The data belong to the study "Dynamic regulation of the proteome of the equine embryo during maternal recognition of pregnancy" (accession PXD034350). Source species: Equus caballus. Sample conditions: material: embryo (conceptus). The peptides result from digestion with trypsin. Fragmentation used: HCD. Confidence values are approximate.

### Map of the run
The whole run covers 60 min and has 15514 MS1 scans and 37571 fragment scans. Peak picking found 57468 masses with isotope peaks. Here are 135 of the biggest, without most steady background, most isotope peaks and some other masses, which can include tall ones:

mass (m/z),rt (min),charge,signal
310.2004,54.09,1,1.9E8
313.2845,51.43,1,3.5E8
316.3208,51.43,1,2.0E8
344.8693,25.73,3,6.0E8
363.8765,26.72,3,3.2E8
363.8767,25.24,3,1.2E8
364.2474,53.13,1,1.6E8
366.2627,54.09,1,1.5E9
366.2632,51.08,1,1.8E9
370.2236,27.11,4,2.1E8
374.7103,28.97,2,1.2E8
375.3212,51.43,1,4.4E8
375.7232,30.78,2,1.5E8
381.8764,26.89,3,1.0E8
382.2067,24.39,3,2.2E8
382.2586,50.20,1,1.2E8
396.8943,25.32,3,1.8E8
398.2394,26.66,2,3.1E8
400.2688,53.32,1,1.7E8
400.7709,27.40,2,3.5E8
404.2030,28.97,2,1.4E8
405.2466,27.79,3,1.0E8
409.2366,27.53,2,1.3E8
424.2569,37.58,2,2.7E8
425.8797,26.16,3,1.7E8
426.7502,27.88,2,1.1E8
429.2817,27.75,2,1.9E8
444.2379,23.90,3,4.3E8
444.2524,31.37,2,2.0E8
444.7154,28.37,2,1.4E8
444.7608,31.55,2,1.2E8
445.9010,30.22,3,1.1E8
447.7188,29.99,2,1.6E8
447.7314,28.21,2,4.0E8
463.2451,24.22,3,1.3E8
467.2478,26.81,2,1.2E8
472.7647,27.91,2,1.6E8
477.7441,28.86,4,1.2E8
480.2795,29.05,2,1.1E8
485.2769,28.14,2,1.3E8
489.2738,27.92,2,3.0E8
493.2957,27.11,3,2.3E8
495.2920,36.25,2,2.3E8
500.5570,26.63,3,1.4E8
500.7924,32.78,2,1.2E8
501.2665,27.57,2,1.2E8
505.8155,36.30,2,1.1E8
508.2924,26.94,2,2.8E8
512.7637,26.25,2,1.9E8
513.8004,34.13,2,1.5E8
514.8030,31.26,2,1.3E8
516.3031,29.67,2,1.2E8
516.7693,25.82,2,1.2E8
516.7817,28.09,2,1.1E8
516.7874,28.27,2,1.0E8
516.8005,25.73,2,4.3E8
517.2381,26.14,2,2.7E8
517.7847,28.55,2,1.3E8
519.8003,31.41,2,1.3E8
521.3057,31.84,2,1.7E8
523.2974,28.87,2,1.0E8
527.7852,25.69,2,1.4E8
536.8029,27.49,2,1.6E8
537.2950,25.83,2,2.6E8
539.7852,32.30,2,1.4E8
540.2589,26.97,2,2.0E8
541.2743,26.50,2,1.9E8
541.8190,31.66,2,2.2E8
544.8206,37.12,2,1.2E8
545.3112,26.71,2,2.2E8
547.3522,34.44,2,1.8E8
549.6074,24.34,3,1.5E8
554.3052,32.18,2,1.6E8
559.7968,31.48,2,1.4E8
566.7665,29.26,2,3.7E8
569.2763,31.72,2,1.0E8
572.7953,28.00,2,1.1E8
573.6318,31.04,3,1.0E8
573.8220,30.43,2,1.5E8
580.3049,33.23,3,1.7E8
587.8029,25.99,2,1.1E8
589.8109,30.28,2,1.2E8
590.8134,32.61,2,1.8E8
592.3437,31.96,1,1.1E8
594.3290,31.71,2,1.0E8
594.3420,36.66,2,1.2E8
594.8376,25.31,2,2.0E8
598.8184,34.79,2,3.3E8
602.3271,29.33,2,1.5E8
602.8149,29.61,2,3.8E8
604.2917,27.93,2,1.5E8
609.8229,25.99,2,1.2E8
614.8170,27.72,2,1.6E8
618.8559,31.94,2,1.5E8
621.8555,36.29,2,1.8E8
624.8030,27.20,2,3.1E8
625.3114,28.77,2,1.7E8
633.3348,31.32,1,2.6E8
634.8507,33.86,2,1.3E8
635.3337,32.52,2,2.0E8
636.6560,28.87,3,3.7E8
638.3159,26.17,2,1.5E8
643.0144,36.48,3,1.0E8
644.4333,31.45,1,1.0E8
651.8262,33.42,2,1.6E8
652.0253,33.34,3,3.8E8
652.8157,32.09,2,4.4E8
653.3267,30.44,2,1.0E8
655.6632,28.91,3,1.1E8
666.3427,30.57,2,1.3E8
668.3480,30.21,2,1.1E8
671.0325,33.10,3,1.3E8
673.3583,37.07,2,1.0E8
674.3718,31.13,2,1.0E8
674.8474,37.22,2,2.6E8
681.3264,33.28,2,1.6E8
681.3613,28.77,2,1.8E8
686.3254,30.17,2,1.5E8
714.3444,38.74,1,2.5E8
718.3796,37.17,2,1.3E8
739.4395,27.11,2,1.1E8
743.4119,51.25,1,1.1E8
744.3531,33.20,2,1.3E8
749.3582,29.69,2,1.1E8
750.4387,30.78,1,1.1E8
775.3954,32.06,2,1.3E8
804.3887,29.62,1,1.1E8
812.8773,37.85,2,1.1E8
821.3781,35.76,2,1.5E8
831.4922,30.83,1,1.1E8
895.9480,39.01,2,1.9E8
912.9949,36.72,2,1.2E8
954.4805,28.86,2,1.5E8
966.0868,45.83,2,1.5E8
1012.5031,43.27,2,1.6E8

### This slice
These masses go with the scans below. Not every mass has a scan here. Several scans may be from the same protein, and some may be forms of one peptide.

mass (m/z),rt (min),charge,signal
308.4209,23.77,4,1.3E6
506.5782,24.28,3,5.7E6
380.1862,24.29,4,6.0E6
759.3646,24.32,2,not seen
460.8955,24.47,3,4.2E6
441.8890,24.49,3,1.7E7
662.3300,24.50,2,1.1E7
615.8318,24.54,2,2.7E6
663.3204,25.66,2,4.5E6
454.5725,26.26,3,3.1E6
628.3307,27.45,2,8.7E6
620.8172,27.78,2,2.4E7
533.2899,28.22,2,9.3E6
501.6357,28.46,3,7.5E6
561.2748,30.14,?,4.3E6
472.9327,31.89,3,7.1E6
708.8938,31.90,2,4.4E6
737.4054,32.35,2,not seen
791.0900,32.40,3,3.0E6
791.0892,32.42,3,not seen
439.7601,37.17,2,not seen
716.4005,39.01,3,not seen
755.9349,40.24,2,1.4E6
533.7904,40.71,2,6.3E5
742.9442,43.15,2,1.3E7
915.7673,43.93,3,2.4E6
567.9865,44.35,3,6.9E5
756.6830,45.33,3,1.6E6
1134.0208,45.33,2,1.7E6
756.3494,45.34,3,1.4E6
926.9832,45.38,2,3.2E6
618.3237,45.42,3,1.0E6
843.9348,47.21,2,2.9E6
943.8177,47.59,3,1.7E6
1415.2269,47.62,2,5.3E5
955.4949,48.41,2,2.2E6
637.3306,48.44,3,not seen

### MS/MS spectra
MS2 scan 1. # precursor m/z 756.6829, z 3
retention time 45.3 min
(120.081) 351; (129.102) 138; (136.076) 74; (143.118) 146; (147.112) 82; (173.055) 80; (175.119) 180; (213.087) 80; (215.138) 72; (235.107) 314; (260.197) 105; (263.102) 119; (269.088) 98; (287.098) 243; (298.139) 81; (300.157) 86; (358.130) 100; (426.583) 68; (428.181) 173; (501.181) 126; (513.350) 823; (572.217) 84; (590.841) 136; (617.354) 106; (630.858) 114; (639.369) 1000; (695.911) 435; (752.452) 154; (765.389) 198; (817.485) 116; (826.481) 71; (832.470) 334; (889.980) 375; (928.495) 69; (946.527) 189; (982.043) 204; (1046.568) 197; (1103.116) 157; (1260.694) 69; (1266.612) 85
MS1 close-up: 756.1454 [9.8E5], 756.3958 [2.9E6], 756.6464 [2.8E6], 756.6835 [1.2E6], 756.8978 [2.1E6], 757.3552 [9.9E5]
Plausible peptides:
#1 DFSDPSQDPDFAQTVELDLK selected as M+1 (prob. 60%)
Source protein: Cytoplasmic aconitate hydratase (ACO1, A0A9L0STE1), if the peptide is right
Fragment annotation:
- 120.081: imm(F)
- 235.107: a2
- 129.102: y1-H2O
- 263.102: b2
- 617.354: y5
- 260.197: y2
- 147.112: y1
- 928.495: y8-NH3

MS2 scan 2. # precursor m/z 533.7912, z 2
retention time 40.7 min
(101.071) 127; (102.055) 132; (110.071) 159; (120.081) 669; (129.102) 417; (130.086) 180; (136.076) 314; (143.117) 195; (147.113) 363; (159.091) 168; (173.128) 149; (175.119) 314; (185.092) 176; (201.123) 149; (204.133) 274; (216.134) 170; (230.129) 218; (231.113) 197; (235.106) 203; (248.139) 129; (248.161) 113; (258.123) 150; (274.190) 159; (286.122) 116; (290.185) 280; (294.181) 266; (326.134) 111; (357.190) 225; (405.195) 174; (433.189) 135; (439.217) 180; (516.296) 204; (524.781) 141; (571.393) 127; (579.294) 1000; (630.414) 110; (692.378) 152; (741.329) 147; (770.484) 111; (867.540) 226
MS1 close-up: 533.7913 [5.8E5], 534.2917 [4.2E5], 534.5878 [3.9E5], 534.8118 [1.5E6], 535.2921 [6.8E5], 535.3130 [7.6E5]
Plausible peptides:
#1 QFVIPGMFK (prob. 99%)
Source protein: Cytoplasmic aconitate hydratase (ACO1, A0A9L0STE1)
Fragment annotation:
- 579.294: y5
- 120.081: imm(F)
- 129.102: y1-H2O
- 147.113: y1
- 294.181: y2
- 357.190: b3-H2O
- 130.086: y1-NH3
- 692.378: y6
- 258.123: b2-H2O
- 524.781: precursor-H2O^2
- 433.189: int(PGMF)
- 248.139: a2
- 101.071: a1
- 286.122: int(PGM)

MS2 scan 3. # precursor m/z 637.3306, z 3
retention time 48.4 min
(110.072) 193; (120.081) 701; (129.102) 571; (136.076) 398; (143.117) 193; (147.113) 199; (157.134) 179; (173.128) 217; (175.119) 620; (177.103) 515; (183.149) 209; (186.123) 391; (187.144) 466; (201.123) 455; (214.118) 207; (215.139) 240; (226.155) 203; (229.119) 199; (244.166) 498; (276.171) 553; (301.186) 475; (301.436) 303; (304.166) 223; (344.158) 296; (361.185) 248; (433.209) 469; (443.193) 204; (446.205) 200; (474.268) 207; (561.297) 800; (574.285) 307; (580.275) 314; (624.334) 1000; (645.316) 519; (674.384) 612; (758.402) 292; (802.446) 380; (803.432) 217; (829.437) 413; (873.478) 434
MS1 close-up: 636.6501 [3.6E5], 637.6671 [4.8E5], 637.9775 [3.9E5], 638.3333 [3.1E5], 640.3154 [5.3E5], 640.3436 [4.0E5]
Plausible peptides:
#1 (cam)-FVEFFGPGVAQLSIADR (prob. 70%)
Source protein: Cytoplasmic aconitate hydratase (ACO1, A0A9L0STE1), if the peptide is right
Fragment annotation:
- 561.297: y5
- 120.081: imm(F)
- 175.119: y1
- 674.384: y6
- 276.171: a2
- 177.103: a1
- 433.209: b3
- 201.123: int(LS)
- 873.478: y8
- 802.446: y7
- 580.275: b4
- 344.158: y3-NH3
- 361.185: y3
- 304.166: b2
- 173.128: int(LS-CO)
- 474.268: y4
- 229.119: int(VE)

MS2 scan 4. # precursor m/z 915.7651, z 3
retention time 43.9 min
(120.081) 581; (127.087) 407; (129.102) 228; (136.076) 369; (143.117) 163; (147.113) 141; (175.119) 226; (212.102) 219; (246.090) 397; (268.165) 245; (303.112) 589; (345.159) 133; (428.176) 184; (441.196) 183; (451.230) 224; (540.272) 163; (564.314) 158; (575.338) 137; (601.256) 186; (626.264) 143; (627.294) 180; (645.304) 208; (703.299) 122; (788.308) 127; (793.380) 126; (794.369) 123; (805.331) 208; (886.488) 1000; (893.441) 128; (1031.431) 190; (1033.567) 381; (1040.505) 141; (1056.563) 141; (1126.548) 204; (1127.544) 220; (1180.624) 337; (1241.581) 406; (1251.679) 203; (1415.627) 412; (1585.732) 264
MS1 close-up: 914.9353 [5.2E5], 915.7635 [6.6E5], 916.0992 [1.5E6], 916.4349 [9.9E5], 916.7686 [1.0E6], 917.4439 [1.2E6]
Plausible peptides: no reliable match

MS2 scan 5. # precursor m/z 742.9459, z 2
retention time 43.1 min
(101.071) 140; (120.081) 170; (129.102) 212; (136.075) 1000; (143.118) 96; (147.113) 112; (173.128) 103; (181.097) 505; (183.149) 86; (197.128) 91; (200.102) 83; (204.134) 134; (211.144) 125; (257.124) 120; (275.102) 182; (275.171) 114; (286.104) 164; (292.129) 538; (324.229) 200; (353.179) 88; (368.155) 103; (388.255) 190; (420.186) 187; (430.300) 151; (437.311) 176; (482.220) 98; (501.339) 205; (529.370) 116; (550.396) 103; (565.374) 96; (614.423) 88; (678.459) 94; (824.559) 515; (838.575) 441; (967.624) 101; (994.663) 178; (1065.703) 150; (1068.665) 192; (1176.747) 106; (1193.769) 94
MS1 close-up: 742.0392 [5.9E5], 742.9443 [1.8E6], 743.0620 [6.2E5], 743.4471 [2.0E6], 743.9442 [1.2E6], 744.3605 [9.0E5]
Plausible peptides:
#1 YQQAGLPLIILAGK (prob. 99%)
Source protein: Cytoplasmic aconitate hydratase (ACO1, A0A9L0STE1)
Fragment annotation:
- 136.075: imm(Y)
- 292.129: b2
- 824.559: y8
- 129.102: y1-H2O
- 501.339: y5
- 324.229: int(LPL)
- 388.255: y4
- 420.186: b3
- 275.102: b2-NH3
- 994.663: y10
- 437.311: int(LPLI)
- 1065.703: y11
- 101.071: imm(Q)
- 204.134: y2
- 211.144: int(LP)
- 257.124: int(QQ)
- 275.171: y3
- 147.113: y1
- 550.396: int(PLIIL)
- 1193.769: y12
- 614.423: y6
- 183.149: int(LP-CO)
- 200.102: int(QA)
Likely also present: ESSLTEPVIVGLLK (2+, m/z 742.94): y4 430.300, y5 529.370, y8 838.575, y10 1068.665

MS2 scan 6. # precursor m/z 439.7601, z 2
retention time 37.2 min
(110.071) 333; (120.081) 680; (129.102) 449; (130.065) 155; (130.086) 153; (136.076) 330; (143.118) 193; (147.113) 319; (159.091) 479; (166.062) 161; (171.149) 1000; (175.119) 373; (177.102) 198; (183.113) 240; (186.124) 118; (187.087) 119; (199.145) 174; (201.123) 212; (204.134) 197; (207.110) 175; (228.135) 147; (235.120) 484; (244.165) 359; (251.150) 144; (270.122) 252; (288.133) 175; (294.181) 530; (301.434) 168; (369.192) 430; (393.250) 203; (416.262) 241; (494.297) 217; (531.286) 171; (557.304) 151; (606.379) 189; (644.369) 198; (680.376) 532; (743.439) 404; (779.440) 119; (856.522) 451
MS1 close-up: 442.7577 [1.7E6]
Plausible peptides:
#1 VVWTVFK (prob. 99%)
Source protein: Carbonic anhydrase 4 (CA4, A0A3Q2I8M1)
Fragment annotation:
- 171.149: a2
- 120.081: imm(F)
- 680.376: y5
- 294.181: y2
- 159.091: imm(W)
- 129.102: y1-H2O
- 147.113: y1
- 494.297: y4
- 393.250: y3
- 199.145: b2
- 130.086: y1-NH3
- 779.440: y6

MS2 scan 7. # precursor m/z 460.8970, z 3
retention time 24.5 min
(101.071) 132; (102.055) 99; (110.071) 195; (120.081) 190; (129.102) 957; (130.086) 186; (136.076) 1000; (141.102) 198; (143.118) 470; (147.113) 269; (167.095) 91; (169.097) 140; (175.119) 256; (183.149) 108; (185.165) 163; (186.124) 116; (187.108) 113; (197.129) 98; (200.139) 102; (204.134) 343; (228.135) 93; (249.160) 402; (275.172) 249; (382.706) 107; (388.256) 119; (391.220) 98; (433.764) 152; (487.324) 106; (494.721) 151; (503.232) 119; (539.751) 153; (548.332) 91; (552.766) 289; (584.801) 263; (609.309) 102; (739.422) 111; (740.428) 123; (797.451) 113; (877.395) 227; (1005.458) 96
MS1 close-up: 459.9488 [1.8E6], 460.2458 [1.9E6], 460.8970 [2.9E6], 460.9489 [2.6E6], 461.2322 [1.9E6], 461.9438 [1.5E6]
Plausible peptides:
#1 YLVQTGRD(cam)EDK (prob. 25%)
#2 YLVQTGRDED(cam)K (prob. 25%)
#3 YLVQTGRDE(cam)DK (prob. 25%)
Source protein: Cytoplasmic aconitate hydratase (ACO1, A0A9L0STE1), if the peptide is right
Fragment annotation for the leading candidate:
- 136.076: imm(Y)
- 129.102: y1-H2O
- 249.160: a2
- 552.766: y9^2
- 147.113: y1
- 877.395: y7
- 130.086: y1-NH3
- 494.721: y8-NH3^2
- 101.071: imm(Q)
- 503.232: y8^2
- 609.309: y10^2
- 102.055: imm(E)
- 1005.458: y8

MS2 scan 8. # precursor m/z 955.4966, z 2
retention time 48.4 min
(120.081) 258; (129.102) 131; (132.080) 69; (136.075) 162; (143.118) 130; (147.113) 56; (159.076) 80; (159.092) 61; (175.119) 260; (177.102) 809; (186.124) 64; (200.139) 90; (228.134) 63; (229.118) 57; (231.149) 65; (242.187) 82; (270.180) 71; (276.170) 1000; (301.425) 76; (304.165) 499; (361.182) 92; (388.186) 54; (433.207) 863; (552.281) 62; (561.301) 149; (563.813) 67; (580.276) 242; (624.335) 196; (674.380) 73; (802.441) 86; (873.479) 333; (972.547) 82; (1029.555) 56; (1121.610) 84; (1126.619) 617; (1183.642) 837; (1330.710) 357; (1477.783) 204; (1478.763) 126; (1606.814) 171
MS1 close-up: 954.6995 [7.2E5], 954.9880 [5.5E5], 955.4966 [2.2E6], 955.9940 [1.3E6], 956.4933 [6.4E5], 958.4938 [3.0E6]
Plausible peptides:
#1 (cam)-FVEFFGPGVAQLSIADR (prob. 70%)
Source protein: Cytoplasmic aconitate hydratase (ACO1, A0A9L0STE1), if the peptide is right
Fragment annotation:
- 276.170: a2
- 433.207: b3
- 1183.642: y12
- 177.102: a1
- 1126.619: y11
- 304.165: b2
- 1330.710: y13
- 873.479: y8
- 175.119: y1
- 120.081: imm(F)
- 580.276: b4
- 1477.783: y14
- 1606.814: y15
- 561.301: y5
- 361.182: y3
- 802.441: y7
- 972.547: y9
- 674.380: y6
- 563.813: y11^2
- 228.134: int(GVA)
- 552.281: a4
- 229.118: int(VE)

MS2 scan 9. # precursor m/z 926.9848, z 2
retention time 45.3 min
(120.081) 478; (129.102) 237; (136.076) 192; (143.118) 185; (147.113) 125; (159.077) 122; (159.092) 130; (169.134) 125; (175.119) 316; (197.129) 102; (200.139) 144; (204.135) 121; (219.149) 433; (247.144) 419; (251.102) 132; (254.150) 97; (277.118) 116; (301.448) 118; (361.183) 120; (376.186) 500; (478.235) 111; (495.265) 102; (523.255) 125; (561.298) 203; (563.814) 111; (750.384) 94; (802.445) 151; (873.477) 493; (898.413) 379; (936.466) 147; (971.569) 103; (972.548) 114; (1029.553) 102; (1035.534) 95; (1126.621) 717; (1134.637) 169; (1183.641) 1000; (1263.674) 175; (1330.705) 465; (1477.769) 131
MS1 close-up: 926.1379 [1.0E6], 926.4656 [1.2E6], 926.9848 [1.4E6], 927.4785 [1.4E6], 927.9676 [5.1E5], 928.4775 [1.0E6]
Plausible peptides:
#1 FVEFFGPGVAQLSIADR (prob. 99%)
Source protein: Cytoplasmic aconitate hydratase (ACO1, A0A9L0STE1)
Fragment annotation:
- 1183.641: y12
- 1126.621: y11
- 376.186: b3
- 873.477: y8
- 120.081: imm(F)
- 1330.705: y13
- 219.149: a2
- 247.144: b2
- 175.119: y1
- 561.298: y5
- 802.445: y7
- 1477.769: y14
- 523.255: b4
- 361.183: y3
- 277.118: int(EF)
- 972.548: y9
- 563.814: y11^2
- 254.150: int(PGV)

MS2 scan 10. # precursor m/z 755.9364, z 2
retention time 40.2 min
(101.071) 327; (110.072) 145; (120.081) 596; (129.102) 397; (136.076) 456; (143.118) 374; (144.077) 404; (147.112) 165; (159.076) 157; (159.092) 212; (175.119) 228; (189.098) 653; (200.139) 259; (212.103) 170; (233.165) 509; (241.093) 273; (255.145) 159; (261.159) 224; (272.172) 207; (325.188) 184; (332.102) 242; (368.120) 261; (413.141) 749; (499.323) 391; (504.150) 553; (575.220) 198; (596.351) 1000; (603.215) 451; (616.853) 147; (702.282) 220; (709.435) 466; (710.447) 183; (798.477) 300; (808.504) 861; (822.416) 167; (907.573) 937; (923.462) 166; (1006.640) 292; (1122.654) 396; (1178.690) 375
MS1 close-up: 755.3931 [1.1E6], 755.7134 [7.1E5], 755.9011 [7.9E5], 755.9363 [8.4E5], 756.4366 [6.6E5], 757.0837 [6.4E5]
Plausible peptides:
#1 FIQPNIGELPAALK (prob. 90%)
Source protein: Cytoskeleton-associated protein 5 (CKAP5, F6YL89)
Fragment annotation:
- 120.081: imm(F)
- 233.165: a2
- 129.102: y1-H2O
- 1122.654: y11
- 499.323: y5
- 101.071: imm(Q)
- 798.477: y8
- 261.159: b2
- 147.112: y1
- 616.853: y12-H2O^2

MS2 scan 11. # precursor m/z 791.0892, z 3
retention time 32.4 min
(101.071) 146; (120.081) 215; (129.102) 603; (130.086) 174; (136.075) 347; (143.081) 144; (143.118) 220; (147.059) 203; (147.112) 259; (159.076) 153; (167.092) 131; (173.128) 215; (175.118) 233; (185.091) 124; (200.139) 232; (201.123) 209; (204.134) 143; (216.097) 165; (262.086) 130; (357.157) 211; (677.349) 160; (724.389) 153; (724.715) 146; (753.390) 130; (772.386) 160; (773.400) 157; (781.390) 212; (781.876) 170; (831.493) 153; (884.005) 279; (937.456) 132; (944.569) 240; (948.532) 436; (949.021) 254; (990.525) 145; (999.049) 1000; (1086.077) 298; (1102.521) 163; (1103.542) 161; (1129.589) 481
Plausible peptides: none found

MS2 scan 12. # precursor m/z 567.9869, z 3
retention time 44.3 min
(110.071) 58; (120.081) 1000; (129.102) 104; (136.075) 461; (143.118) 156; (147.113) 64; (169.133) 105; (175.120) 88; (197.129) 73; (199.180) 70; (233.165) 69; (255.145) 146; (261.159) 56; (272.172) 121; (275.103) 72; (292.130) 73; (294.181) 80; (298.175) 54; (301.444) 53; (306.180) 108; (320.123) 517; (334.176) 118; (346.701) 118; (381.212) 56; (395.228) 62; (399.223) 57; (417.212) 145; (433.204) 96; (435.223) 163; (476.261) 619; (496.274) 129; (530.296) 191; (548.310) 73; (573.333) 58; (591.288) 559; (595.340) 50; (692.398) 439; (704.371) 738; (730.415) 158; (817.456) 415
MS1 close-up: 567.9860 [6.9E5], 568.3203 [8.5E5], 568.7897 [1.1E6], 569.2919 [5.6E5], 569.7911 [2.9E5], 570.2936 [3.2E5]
Plausible peptides:
#1 (cam)-LYTLVTYVPVTTFK (prob. 75%)
Source protein: Large ribosomal subunit protein eL31 (RPL31, F6YC23), if the peptide is right
Fragment annotation:
- 120.081: imm(F)
- 136.075: imm(Y)
- 692.398: y6
- 530.296: b4-H2O
- 435.223: b3
- 730.415: b6-H2O
- 143.118: a1
- 417.212: b3-H2O
- 496.274: y4
- 334.176: b2
- 346.701: y6^2
- 306.180: a2
- 169.133: int(VP-CO)
- 129.102: y1-H2O
- 294.181: y2
- 197.129: int(VP)
- 548.310: b4
- 147.113: y1
- 395.228: y3
- 399.223: int(PVTT)
- 298.175: y5^2
- 595.340: y5

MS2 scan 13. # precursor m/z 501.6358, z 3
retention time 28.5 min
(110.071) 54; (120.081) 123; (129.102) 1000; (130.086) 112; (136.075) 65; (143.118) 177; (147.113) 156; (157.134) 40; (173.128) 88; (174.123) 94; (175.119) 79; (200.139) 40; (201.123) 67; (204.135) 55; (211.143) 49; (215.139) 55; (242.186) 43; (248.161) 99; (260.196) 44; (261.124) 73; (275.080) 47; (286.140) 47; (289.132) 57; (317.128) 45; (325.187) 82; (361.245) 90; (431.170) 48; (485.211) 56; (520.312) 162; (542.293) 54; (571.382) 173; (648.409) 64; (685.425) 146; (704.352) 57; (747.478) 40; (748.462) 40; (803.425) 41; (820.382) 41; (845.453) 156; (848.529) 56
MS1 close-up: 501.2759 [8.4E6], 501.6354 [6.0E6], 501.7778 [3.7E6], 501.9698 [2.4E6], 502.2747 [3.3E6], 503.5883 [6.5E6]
Plausible peptides:
#1 KAVDAGLTVKPYIK (prob. 99%)
Source protein: Cytoplasmic aconitate hydratase (ACO1, A0A9L0STE1)
Fragment annotation:
- 129.102: y1-H2O
- 520.312: y4
- 147.113: y1
- 130.086: y1-NH3
- 136.075: imm(Y)
- 648.409: y5
- 848.529: y7
- 542.293: b6
- 260.196: y2
- 242.186: y2-H2O
- 747.478: y6
- 200.139: b2

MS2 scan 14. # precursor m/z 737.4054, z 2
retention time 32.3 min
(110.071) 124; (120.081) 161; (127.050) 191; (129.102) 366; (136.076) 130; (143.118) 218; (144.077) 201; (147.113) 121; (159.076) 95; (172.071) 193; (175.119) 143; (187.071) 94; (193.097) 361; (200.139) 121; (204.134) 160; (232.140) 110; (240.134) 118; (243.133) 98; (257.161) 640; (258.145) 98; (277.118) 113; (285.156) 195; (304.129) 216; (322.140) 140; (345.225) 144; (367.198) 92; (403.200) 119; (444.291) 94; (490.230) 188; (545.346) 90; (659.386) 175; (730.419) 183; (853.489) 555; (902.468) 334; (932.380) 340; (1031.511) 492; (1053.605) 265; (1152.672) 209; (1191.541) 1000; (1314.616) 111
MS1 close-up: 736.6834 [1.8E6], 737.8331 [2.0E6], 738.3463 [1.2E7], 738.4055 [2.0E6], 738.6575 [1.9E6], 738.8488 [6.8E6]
Plausible peptides:
#1 (cam)-YTVSIPENLKPR (prob. 30%)
Source protein: Cytoplasmic aconitate hydratase (ACO1, A0A9L0STE1), if the peptide is right
Fragment annotation:
- 853.489: y7
- 193.097: a1
- 1053.605: y9
- 304.129: b2-H2O
- 1152.672: y10
- 490.230: b4-H2O
- 175.119: y1
- 322.140: b2
- 136.076: imm(Y)
- 403.200: b3-H2O

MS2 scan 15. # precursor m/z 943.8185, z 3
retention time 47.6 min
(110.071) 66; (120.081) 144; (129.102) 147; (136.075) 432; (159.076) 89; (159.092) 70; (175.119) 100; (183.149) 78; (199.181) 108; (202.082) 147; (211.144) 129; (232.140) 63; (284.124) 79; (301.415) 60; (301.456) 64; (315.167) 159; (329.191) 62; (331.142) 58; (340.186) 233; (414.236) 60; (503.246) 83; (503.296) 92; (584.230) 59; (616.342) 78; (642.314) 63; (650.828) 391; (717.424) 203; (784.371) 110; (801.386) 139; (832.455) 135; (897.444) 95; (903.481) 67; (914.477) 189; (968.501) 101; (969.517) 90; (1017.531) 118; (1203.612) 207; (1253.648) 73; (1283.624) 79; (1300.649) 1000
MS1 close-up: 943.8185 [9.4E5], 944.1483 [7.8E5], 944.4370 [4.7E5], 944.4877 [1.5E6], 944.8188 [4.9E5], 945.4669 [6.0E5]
Plausible peptides: no confident match

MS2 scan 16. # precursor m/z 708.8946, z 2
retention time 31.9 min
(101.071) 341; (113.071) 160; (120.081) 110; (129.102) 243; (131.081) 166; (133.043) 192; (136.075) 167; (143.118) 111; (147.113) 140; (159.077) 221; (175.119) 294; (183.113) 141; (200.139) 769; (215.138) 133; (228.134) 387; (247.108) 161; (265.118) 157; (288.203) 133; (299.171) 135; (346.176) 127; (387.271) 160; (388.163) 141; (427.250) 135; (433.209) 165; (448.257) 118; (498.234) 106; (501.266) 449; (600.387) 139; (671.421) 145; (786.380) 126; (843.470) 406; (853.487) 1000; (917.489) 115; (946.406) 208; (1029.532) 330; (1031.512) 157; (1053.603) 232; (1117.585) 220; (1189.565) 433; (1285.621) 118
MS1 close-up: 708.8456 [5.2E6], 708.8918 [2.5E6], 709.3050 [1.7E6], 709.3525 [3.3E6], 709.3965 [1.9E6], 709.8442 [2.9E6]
Plausible peptides:
#1 YTVSIPENLKPR (prob. 90%)
Source protein: Cytoplasmic aconitate hydratase (ACO1, A0A9L0STE1)
Fragment annotation:
- 853.487: y7
- 175.119: y1
- 1053.603: y9
- 136.075: imm(Y)
- 433.209: b4-H2O
- 247.108: b2-H2O
- 265.118: b2
- 427.250: y7^2
- 346.176: b3-H2O

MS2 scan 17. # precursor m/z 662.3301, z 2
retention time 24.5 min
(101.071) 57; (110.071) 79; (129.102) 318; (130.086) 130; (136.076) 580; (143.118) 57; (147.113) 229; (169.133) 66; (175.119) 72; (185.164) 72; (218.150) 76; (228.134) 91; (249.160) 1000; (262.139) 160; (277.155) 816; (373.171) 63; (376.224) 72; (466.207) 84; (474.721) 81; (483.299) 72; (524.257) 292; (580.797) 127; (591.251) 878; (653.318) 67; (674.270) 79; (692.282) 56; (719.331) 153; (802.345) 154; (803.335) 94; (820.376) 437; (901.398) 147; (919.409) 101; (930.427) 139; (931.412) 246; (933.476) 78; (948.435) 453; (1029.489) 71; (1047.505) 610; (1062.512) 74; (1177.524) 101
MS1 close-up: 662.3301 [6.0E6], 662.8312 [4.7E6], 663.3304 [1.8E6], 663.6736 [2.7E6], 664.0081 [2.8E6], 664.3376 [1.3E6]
Plausible peptides:
#1 YLVQTGRDEDK (prob. 99%)
Source protein: Cytoplasmic aconitate hydratase (ACO1, A0A9L0STE1)
Fragment annotation:
- 249.160: a2
- 277.155: b2
- 1047.505: y9
- 136.076: imm(Y)
- 948.435: y8
- 820.376: y7
- 129.102: y1-H2O
- 524.257: y9^2
- 931.412: y8-NH3
- 147.113: y1
- 262.139: y2
- 719.331: y6
- 930.427: y8-H2O
- 130.086: y1-NH3
- 580.797: y10^2
- 228.134: int(VQ)
- 466.207: y8-NH3^2
- 474.721: y8^2
- 933.476: b8
- 1062.512: b9
- 376.224: b3
- 1029.489: y9-H2O
- 653.318: precursor-H2O^2
- 373.171: y3-H2O
- 101.071: imm(Q)

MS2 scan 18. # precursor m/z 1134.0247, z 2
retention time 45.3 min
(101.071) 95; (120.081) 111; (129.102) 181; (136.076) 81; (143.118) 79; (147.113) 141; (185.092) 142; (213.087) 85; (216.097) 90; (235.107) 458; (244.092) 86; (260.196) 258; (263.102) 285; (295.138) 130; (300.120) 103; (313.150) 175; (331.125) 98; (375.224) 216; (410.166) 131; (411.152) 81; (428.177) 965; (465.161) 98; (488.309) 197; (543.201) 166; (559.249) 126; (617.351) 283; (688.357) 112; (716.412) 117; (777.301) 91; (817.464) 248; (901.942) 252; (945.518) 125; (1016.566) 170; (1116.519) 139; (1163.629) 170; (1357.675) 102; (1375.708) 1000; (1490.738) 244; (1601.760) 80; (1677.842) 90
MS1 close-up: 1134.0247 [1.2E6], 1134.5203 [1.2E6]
Plausible peptides:
#1 DFSDPSQDPDFAQTVELDLK (prob. 99%)
Source protein: Cytoplasmic aconitate hydratase (ACO1, A0A9L0STE1)
Fragment annotation:
- 1375.708: y12
- 428.177: int(DPSQ)
- 235.107: a2
- 263.102: b2
- 617.351: y5
- 260.196: y2
- 901.942: y16^2
- 817.464: y7
- 1490.738: y13
- 375.224: y3
- 488.309: y4
- 129.102: y1-H2O
- 313.150: int(PSQ)
- 1163.629: y10
- 1016.566: y9
- 185.092: int(PS)
- 147.113: y1
- 295.138: int(PSQ-H2O)
- 559.249: int(PDFAQ)
- 945.518: y8
- 716.412: y6
- 688.357: y12^2
- 120.081: imm(F)
- 300.120: int(SDP)
- 465.161: b4
- 331.125: int(SQD)
- 101.071: imm(Q)
- 777.301: b7
- 216.097: int(SQ)
- 244.092: int(QD)
- 213.087: int(DP)
- 1601.760: y14-NH3

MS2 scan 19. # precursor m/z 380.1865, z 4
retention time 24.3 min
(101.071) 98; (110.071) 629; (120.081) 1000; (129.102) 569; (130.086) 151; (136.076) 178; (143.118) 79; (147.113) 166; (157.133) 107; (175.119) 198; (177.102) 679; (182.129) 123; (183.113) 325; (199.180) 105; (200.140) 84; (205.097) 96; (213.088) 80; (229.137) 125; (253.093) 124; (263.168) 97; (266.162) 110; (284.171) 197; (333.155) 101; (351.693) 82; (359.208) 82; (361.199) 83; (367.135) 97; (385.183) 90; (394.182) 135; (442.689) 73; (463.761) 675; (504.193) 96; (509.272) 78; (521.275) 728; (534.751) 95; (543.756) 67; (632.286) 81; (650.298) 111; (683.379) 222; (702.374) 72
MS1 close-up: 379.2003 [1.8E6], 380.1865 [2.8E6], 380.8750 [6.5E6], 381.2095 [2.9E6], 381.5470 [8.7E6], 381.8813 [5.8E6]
Plausible peptides:
#1 GFQVALDHHNDHK (prob. 99%)
Source protein: Cytoplasmic aconitate hydratase (ACO1, A0A9L0STE1)
Fragment annotation:
- 120.081: imm(F)
- 177.102: a2
- 110.071: imm(H)
- 129.102: y1-H2O
- 284.171: y2
- 147.113: y1
- 130.086: y1-NH3
- 394.182: y6^2
- 253.093: int(DH)
- 650.298: y5
- 266.162: y2-H2O
- 333.155: b3
- 101.071: imm(Q)
- 367.135: int(HND)
- 504.193: int(DHHN)
- 205.097: b2
- 534.751: y9-H2O^2
- 632.286: y5-H2O
- 442.689: y7-H2O^2
- 543.756: y9^2

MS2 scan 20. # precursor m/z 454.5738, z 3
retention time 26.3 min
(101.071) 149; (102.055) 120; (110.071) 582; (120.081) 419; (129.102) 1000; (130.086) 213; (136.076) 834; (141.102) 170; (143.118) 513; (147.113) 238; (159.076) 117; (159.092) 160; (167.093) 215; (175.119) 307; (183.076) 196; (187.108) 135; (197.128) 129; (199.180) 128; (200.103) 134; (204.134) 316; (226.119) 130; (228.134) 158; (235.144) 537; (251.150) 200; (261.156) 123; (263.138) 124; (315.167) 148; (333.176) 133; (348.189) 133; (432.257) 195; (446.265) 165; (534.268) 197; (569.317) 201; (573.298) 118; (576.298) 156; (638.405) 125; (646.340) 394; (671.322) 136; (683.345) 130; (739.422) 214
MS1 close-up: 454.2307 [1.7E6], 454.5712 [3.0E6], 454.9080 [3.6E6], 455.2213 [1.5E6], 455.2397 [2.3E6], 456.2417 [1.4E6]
Plausible peptides:
#1 AQQLHLHWSNK (prob. 99%)
Source protein: Carbonic anhydrase 4 (CA4, A0A3Q2I8M1)
Fragment annotation:
- 129.102: y1-H2O
- 110.071: imm(H)
- 147.113: y1
- 130.086: y1-NH3
- 534.268: y4
- 183.076: b2-NH3
- 159.092: imm(W)
- 101.071: imm(Q)
- 671.322: y5
- 200.103: b2
- 348.189: y3
- 261.156: y2
- 573.298: y9-NH3^2

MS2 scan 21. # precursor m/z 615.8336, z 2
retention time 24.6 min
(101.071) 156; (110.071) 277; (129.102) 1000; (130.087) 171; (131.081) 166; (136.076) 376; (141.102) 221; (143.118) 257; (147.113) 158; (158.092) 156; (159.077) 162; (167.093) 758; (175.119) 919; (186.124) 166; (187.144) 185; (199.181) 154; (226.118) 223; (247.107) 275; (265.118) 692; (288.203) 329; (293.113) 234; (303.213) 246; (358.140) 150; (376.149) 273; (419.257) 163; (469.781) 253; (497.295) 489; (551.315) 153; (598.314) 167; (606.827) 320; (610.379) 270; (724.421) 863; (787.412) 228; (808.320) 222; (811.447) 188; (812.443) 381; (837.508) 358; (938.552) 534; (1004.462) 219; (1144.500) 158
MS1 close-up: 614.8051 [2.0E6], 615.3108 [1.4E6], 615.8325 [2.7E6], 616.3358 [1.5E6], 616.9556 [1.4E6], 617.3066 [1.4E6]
Plausible peptides:
#1 EYTINIH(cam)KR (prob. 75%)
Source protein: Large ribosomal subunit protein eL31 (RPL31, F6YC23), if the peptide is right
Fragment annotation:
- 175.119: y1
- 724.421: y5
- 265.118: a2
- 938.552: y7
- 497.295: y3
- 136.076: imm(Y)
- 837.508: y6
- 606.827: precursor-H2O^2
- 110.071: imm(H)
- 376.149: b3-H2O
- 610.379: y4
- 469.781: y7^2
- 303.213: y2
- 293.113: b2
- 419.257: y6^2
- 158.092: y1-NH3
- 551.315: y8^2

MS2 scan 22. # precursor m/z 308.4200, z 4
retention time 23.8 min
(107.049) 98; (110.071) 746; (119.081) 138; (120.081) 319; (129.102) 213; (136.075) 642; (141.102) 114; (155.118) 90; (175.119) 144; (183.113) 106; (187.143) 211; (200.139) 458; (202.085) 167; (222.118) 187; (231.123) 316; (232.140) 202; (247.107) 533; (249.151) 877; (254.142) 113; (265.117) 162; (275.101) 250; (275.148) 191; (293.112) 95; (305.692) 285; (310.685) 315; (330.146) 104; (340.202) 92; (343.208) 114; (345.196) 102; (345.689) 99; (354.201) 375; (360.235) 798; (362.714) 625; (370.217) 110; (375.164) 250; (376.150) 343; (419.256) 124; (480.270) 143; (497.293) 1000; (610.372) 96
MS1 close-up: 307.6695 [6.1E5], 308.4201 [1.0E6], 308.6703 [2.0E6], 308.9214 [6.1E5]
Plausible peptides:
#1 EYTINIHK(cam)R (prob. 70%)
Source protein: Large ribosomal subunit protein eL31 (RPL31, F6YC23), if the peptide is right
Fragment annotation:
- 497.293: y3
- 249.151: y3^2
- 360.235: y2
- 110.071: imm(H)
- 136.075: imm(Y)
- 362.714: y5^2
- 354.201: y5-NH3^2
- 376.150: b3-H2O
- 305.692: y4^2
- 275.101: b2-H2O
- 265.117: a2
- 175.119: y1
- 480.270: y3-NH3
- 419.256: y6^2
- 343.208: y2-NH3
- 610.372: y4
- 293.112: b2

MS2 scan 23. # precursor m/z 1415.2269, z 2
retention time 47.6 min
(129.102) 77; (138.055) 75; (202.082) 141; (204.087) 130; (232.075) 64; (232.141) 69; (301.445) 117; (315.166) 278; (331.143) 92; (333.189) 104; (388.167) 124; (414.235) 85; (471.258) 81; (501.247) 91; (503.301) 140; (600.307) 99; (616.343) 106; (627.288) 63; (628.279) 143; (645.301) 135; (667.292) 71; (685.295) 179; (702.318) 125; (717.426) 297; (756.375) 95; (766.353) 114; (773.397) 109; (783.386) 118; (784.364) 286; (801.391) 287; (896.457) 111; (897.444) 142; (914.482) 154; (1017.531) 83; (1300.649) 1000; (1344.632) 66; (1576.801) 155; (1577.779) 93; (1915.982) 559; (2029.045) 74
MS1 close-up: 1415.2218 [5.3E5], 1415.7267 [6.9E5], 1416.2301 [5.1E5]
Plausible peptides: no peptide assigned

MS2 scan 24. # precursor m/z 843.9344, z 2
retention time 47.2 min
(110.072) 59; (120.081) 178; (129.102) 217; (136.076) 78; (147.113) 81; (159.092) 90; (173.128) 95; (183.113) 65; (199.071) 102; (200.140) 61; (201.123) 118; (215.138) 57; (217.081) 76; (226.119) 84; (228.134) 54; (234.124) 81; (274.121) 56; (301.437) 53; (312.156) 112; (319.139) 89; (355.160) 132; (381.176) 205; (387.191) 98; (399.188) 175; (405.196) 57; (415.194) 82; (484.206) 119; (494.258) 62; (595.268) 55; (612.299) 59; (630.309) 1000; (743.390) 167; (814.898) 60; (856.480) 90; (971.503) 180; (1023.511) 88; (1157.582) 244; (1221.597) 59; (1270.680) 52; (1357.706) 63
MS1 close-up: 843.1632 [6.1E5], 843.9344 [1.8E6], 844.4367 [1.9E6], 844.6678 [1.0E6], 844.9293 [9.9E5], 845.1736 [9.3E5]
Plausible peptides:
#1 ESISLWDLLPQEEK (prob. 99%)
Source protein: Carbonic anhydrase 4 (CA4, A0A3Q2I8M1)
Fragment annotation:
- 630.309: y5
- 1157.582: y9
- 129.102: y1-H2O
- 971.503: y8
- 399.188: b4-H2O
- 743.390: y6
- 355.160: int(PQE)
- 484.206: int(PQEE)
- 201.123: int(SI)
- 312.156: b3-H2O
- 199.071: b2-H2O
- 387.191: y3-H2O
- 173.128: int(SI-CO)
- 856.480: y7
- 159.092: imm(W)
- 226.119: int(PQ)
- 415.194: int(LWD)
- 147.113: y1
- 217.081: b2
- 183.113: int(SI-H2O)
- 1357.706: y11
- 612.299: y5-H2O
- 405.196: y3
- 1270.680: y10

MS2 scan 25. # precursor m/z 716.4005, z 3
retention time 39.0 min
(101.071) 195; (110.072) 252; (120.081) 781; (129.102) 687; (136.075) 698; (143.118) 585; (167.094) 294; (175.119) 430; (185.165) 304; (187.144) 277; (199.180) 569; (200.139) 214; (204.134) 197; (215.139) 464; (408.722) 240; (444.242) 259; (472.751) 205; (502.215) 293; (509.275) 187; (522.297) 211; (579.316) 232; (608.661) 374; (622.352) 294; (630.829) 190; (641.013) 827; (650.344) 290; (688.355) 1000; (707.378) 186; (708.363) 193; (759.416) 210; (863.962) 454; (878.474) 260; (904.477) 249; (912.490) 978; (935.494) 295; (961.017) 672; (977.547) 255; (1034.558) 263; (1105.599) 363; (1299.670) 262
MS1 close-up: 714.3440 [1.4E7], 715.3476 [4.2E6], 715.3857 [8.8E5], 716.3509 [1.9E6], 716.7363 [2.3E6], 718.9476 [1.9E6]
Plausible peptides:
#1 IIPPGSGIIHQVNLE(cam)YLAR (prob. 55%)
#2 IIPPGSGIIH(cam)QVNLEYLAR (prob. 15%)
Source protein: Cytoplasmic aconitate hydratase (ACO1, A0A9L0STE1), if the peptide is right
Fragment annotation for the leading candidate:
- 912.490: y16^2
- 641.013: y17^3
- 136.075: imm(Y)
- 961.017: y17^2
- 199.180: a2
- 863.962: y15^2
- 175.119: y1
- 608.661: y16^3
- 935.494: y7
- 622.352: b7
- 650.344: y10^2
- 1034.558: y8
- 1299.670: y10
- 110.072: imm(H)
- 522.297: y4
- 101.071: imm(Q)
- 708.363: y5
- 509.275: y8-NH3^2

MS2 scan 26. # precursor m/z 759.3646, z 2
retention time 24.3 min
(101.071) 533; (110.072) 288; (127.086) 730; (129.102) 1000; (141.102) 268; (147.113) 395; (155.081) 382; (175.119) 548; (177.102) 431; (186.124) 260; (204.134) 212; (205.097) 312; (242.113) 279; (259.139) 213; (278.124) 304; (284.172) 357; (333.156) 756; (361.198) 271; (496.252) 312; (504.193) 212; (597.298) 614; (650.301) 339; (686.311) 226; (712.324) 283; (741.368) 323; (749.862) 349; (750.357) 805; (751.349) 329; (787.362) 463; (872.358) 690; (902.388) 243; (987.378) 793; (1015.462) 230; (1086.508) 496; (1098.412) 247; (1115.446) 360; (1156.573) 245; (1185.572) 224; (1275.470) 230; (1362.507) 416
Same neutral mass as scan 19, at another charge and at about the same time. Recurring here: that scan's b2, b3, y1, y2 and y5.
Plausible peptides:
#1 GFQVALDHHNDHK (prob. 99%)
Source protein: Cytoplasmic aconitate hydratase (ACO1, A0A9L0STE1)
Fragment annotation:
- 129.102: y1-H2O
- 750.357: precursor-H2O^2
- 333.156: b3
- 101.071: imm(Q)
- 1086.508: y9
- 787.362: y6
- 177.102: a2
- 147.113: y1
- 284.172: y2
- 650.301: y5
- 205.097: b2
- 110.072: imm(H)
- 902.388: y7
- 1015.462: y8
- 686.311: b12^2
- 1185.572: y10
- 504.193: int(DHHN)

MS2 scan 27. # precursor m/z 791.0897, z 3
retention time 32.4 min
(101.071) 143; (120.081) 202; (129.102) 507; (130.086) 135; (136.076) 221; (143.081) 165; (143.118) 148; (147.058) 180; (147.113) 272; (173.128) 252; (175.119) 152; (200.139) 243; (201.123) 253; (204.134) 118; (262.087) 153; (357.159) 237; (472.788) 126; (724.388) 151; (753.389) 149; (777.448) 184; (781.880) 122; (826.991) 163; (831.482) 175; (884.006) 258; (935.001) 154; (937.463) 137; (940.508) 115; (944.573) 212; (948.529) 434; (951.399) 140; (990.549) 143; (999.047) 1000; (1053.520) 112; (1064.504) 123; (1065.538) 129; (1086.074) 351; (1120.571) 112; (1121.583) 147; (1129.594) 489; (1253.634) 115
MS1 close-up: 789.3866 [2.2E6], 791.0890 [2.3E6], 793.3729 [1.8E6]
Plausible peptides: unknown

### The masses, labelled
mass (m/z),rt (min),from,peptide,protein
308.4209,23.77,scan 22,EYTINIHK(cam)R (uncertain),"RPL31, if the peptide is right"
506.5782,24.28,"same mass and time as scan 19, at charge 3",GFQVALDHHNDHK,ACO1
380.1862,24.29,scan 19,GFQVALDHHNDHK,ACO1
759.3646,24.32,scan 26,GFQVALDHHNDHK,ACO1
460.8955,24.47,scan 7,YLVQTGRD(cam)EDK (only a guess),"ACO1, if the peptide is right"
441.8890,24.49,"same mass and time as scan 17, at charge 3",YLVQTGRDEDK,ACO1
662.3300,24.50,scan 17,YLVQTGRDEDK,ACO1
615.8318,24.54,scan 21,EYTINIH(cam)KR (uncertain),"RPL31, if the peptide is right"
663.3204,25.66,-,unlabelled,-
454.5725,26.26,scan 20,AQQLHLHWSNK,CA4
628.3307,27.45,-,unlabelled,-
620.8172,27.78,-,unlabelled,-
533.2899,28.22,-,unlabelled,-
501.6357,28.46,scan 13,KAVDAGLTVKPYIK,ACO1
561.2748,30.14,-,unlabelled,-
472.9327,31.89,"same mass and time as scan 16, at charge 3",YTVSIPENLKPR,ACO1
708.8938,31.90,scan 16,YTVSIPENLKPR,ACO1
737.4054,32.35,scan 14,(cam)-YTVSIPENLKPR (only a guess),"ACO1, if the peptide is right"
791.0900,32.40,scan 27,unlabelled,-
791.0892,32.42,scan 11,unlabelled,-
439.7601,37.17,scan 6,VVWTVFK,CA4
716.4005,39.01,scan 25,IIPPGSGIIHQVNLE(cam)YLAR (uncertain),"ACO1, if the peptide is right"
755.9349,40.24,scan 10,FIQPNIGELPAALK,CKAP5
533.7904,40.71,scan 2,QFVIPGMFK,ACO1
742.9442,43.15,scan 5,YQQAGLPLIILAGK,ACO1
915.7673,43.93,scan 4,unlabelled,-
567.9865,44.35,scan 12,(cam)-LYTLVTYVPVTTFK (uncertain),"RPL31, if the peptide is right"
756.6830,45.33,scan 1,DFSDPSQDPDFAQTVELDLK selected as M+1 (uncertain),"ACO1, if the peptide is right"
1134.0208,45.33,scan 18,DFSDPSQDPDFAQTVELDLK,ACO1
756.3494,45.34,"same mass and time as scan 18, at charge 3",DFSDPSQDPDFAQTVELDLK,ACO1
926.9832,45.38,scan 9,FVEFFGPGVAQLSIADR,ACO1
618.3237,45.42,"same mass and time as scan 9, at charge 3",FVEFFGPGVAQLSIADR,ACO1
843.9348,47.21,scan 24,ESISLWDLLPQEEK,CA4
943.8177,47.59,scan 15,unlabelled,-
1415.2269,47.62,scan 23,unlabelled,-
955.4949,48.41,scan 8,(cam)-FVEFFGPGVAQLSIADR (uncertain),"ACO1, if the peptide is right"
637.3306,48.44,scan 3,(cam)-FVEFFGPGVAQLSIADR (uncertain),"ACO1, if the peptide is right"

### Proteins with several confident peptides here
- Scans 2, 5, 9, 13, 16, 17, 18, 19 and 26: 8 peptides of Cytoplasmic aconitate hydratase (ACO1, A0A9L0STE1). These scans cover residues 394-410, 436-446, 462-481, 518-530, 572-585, 719-727, 876-889 and 952-963 of its 1006 residues. Scans 1, 3, 7, 8, 14 and 25 may belong here too.
- Scans 6, 20 and 24: 3 peptides of Carbonic anhydrase 4 (CA4, A0A3Q2I8M1). These scans cover residues 129-139, 217-230 and 250-256 of its 329 residues.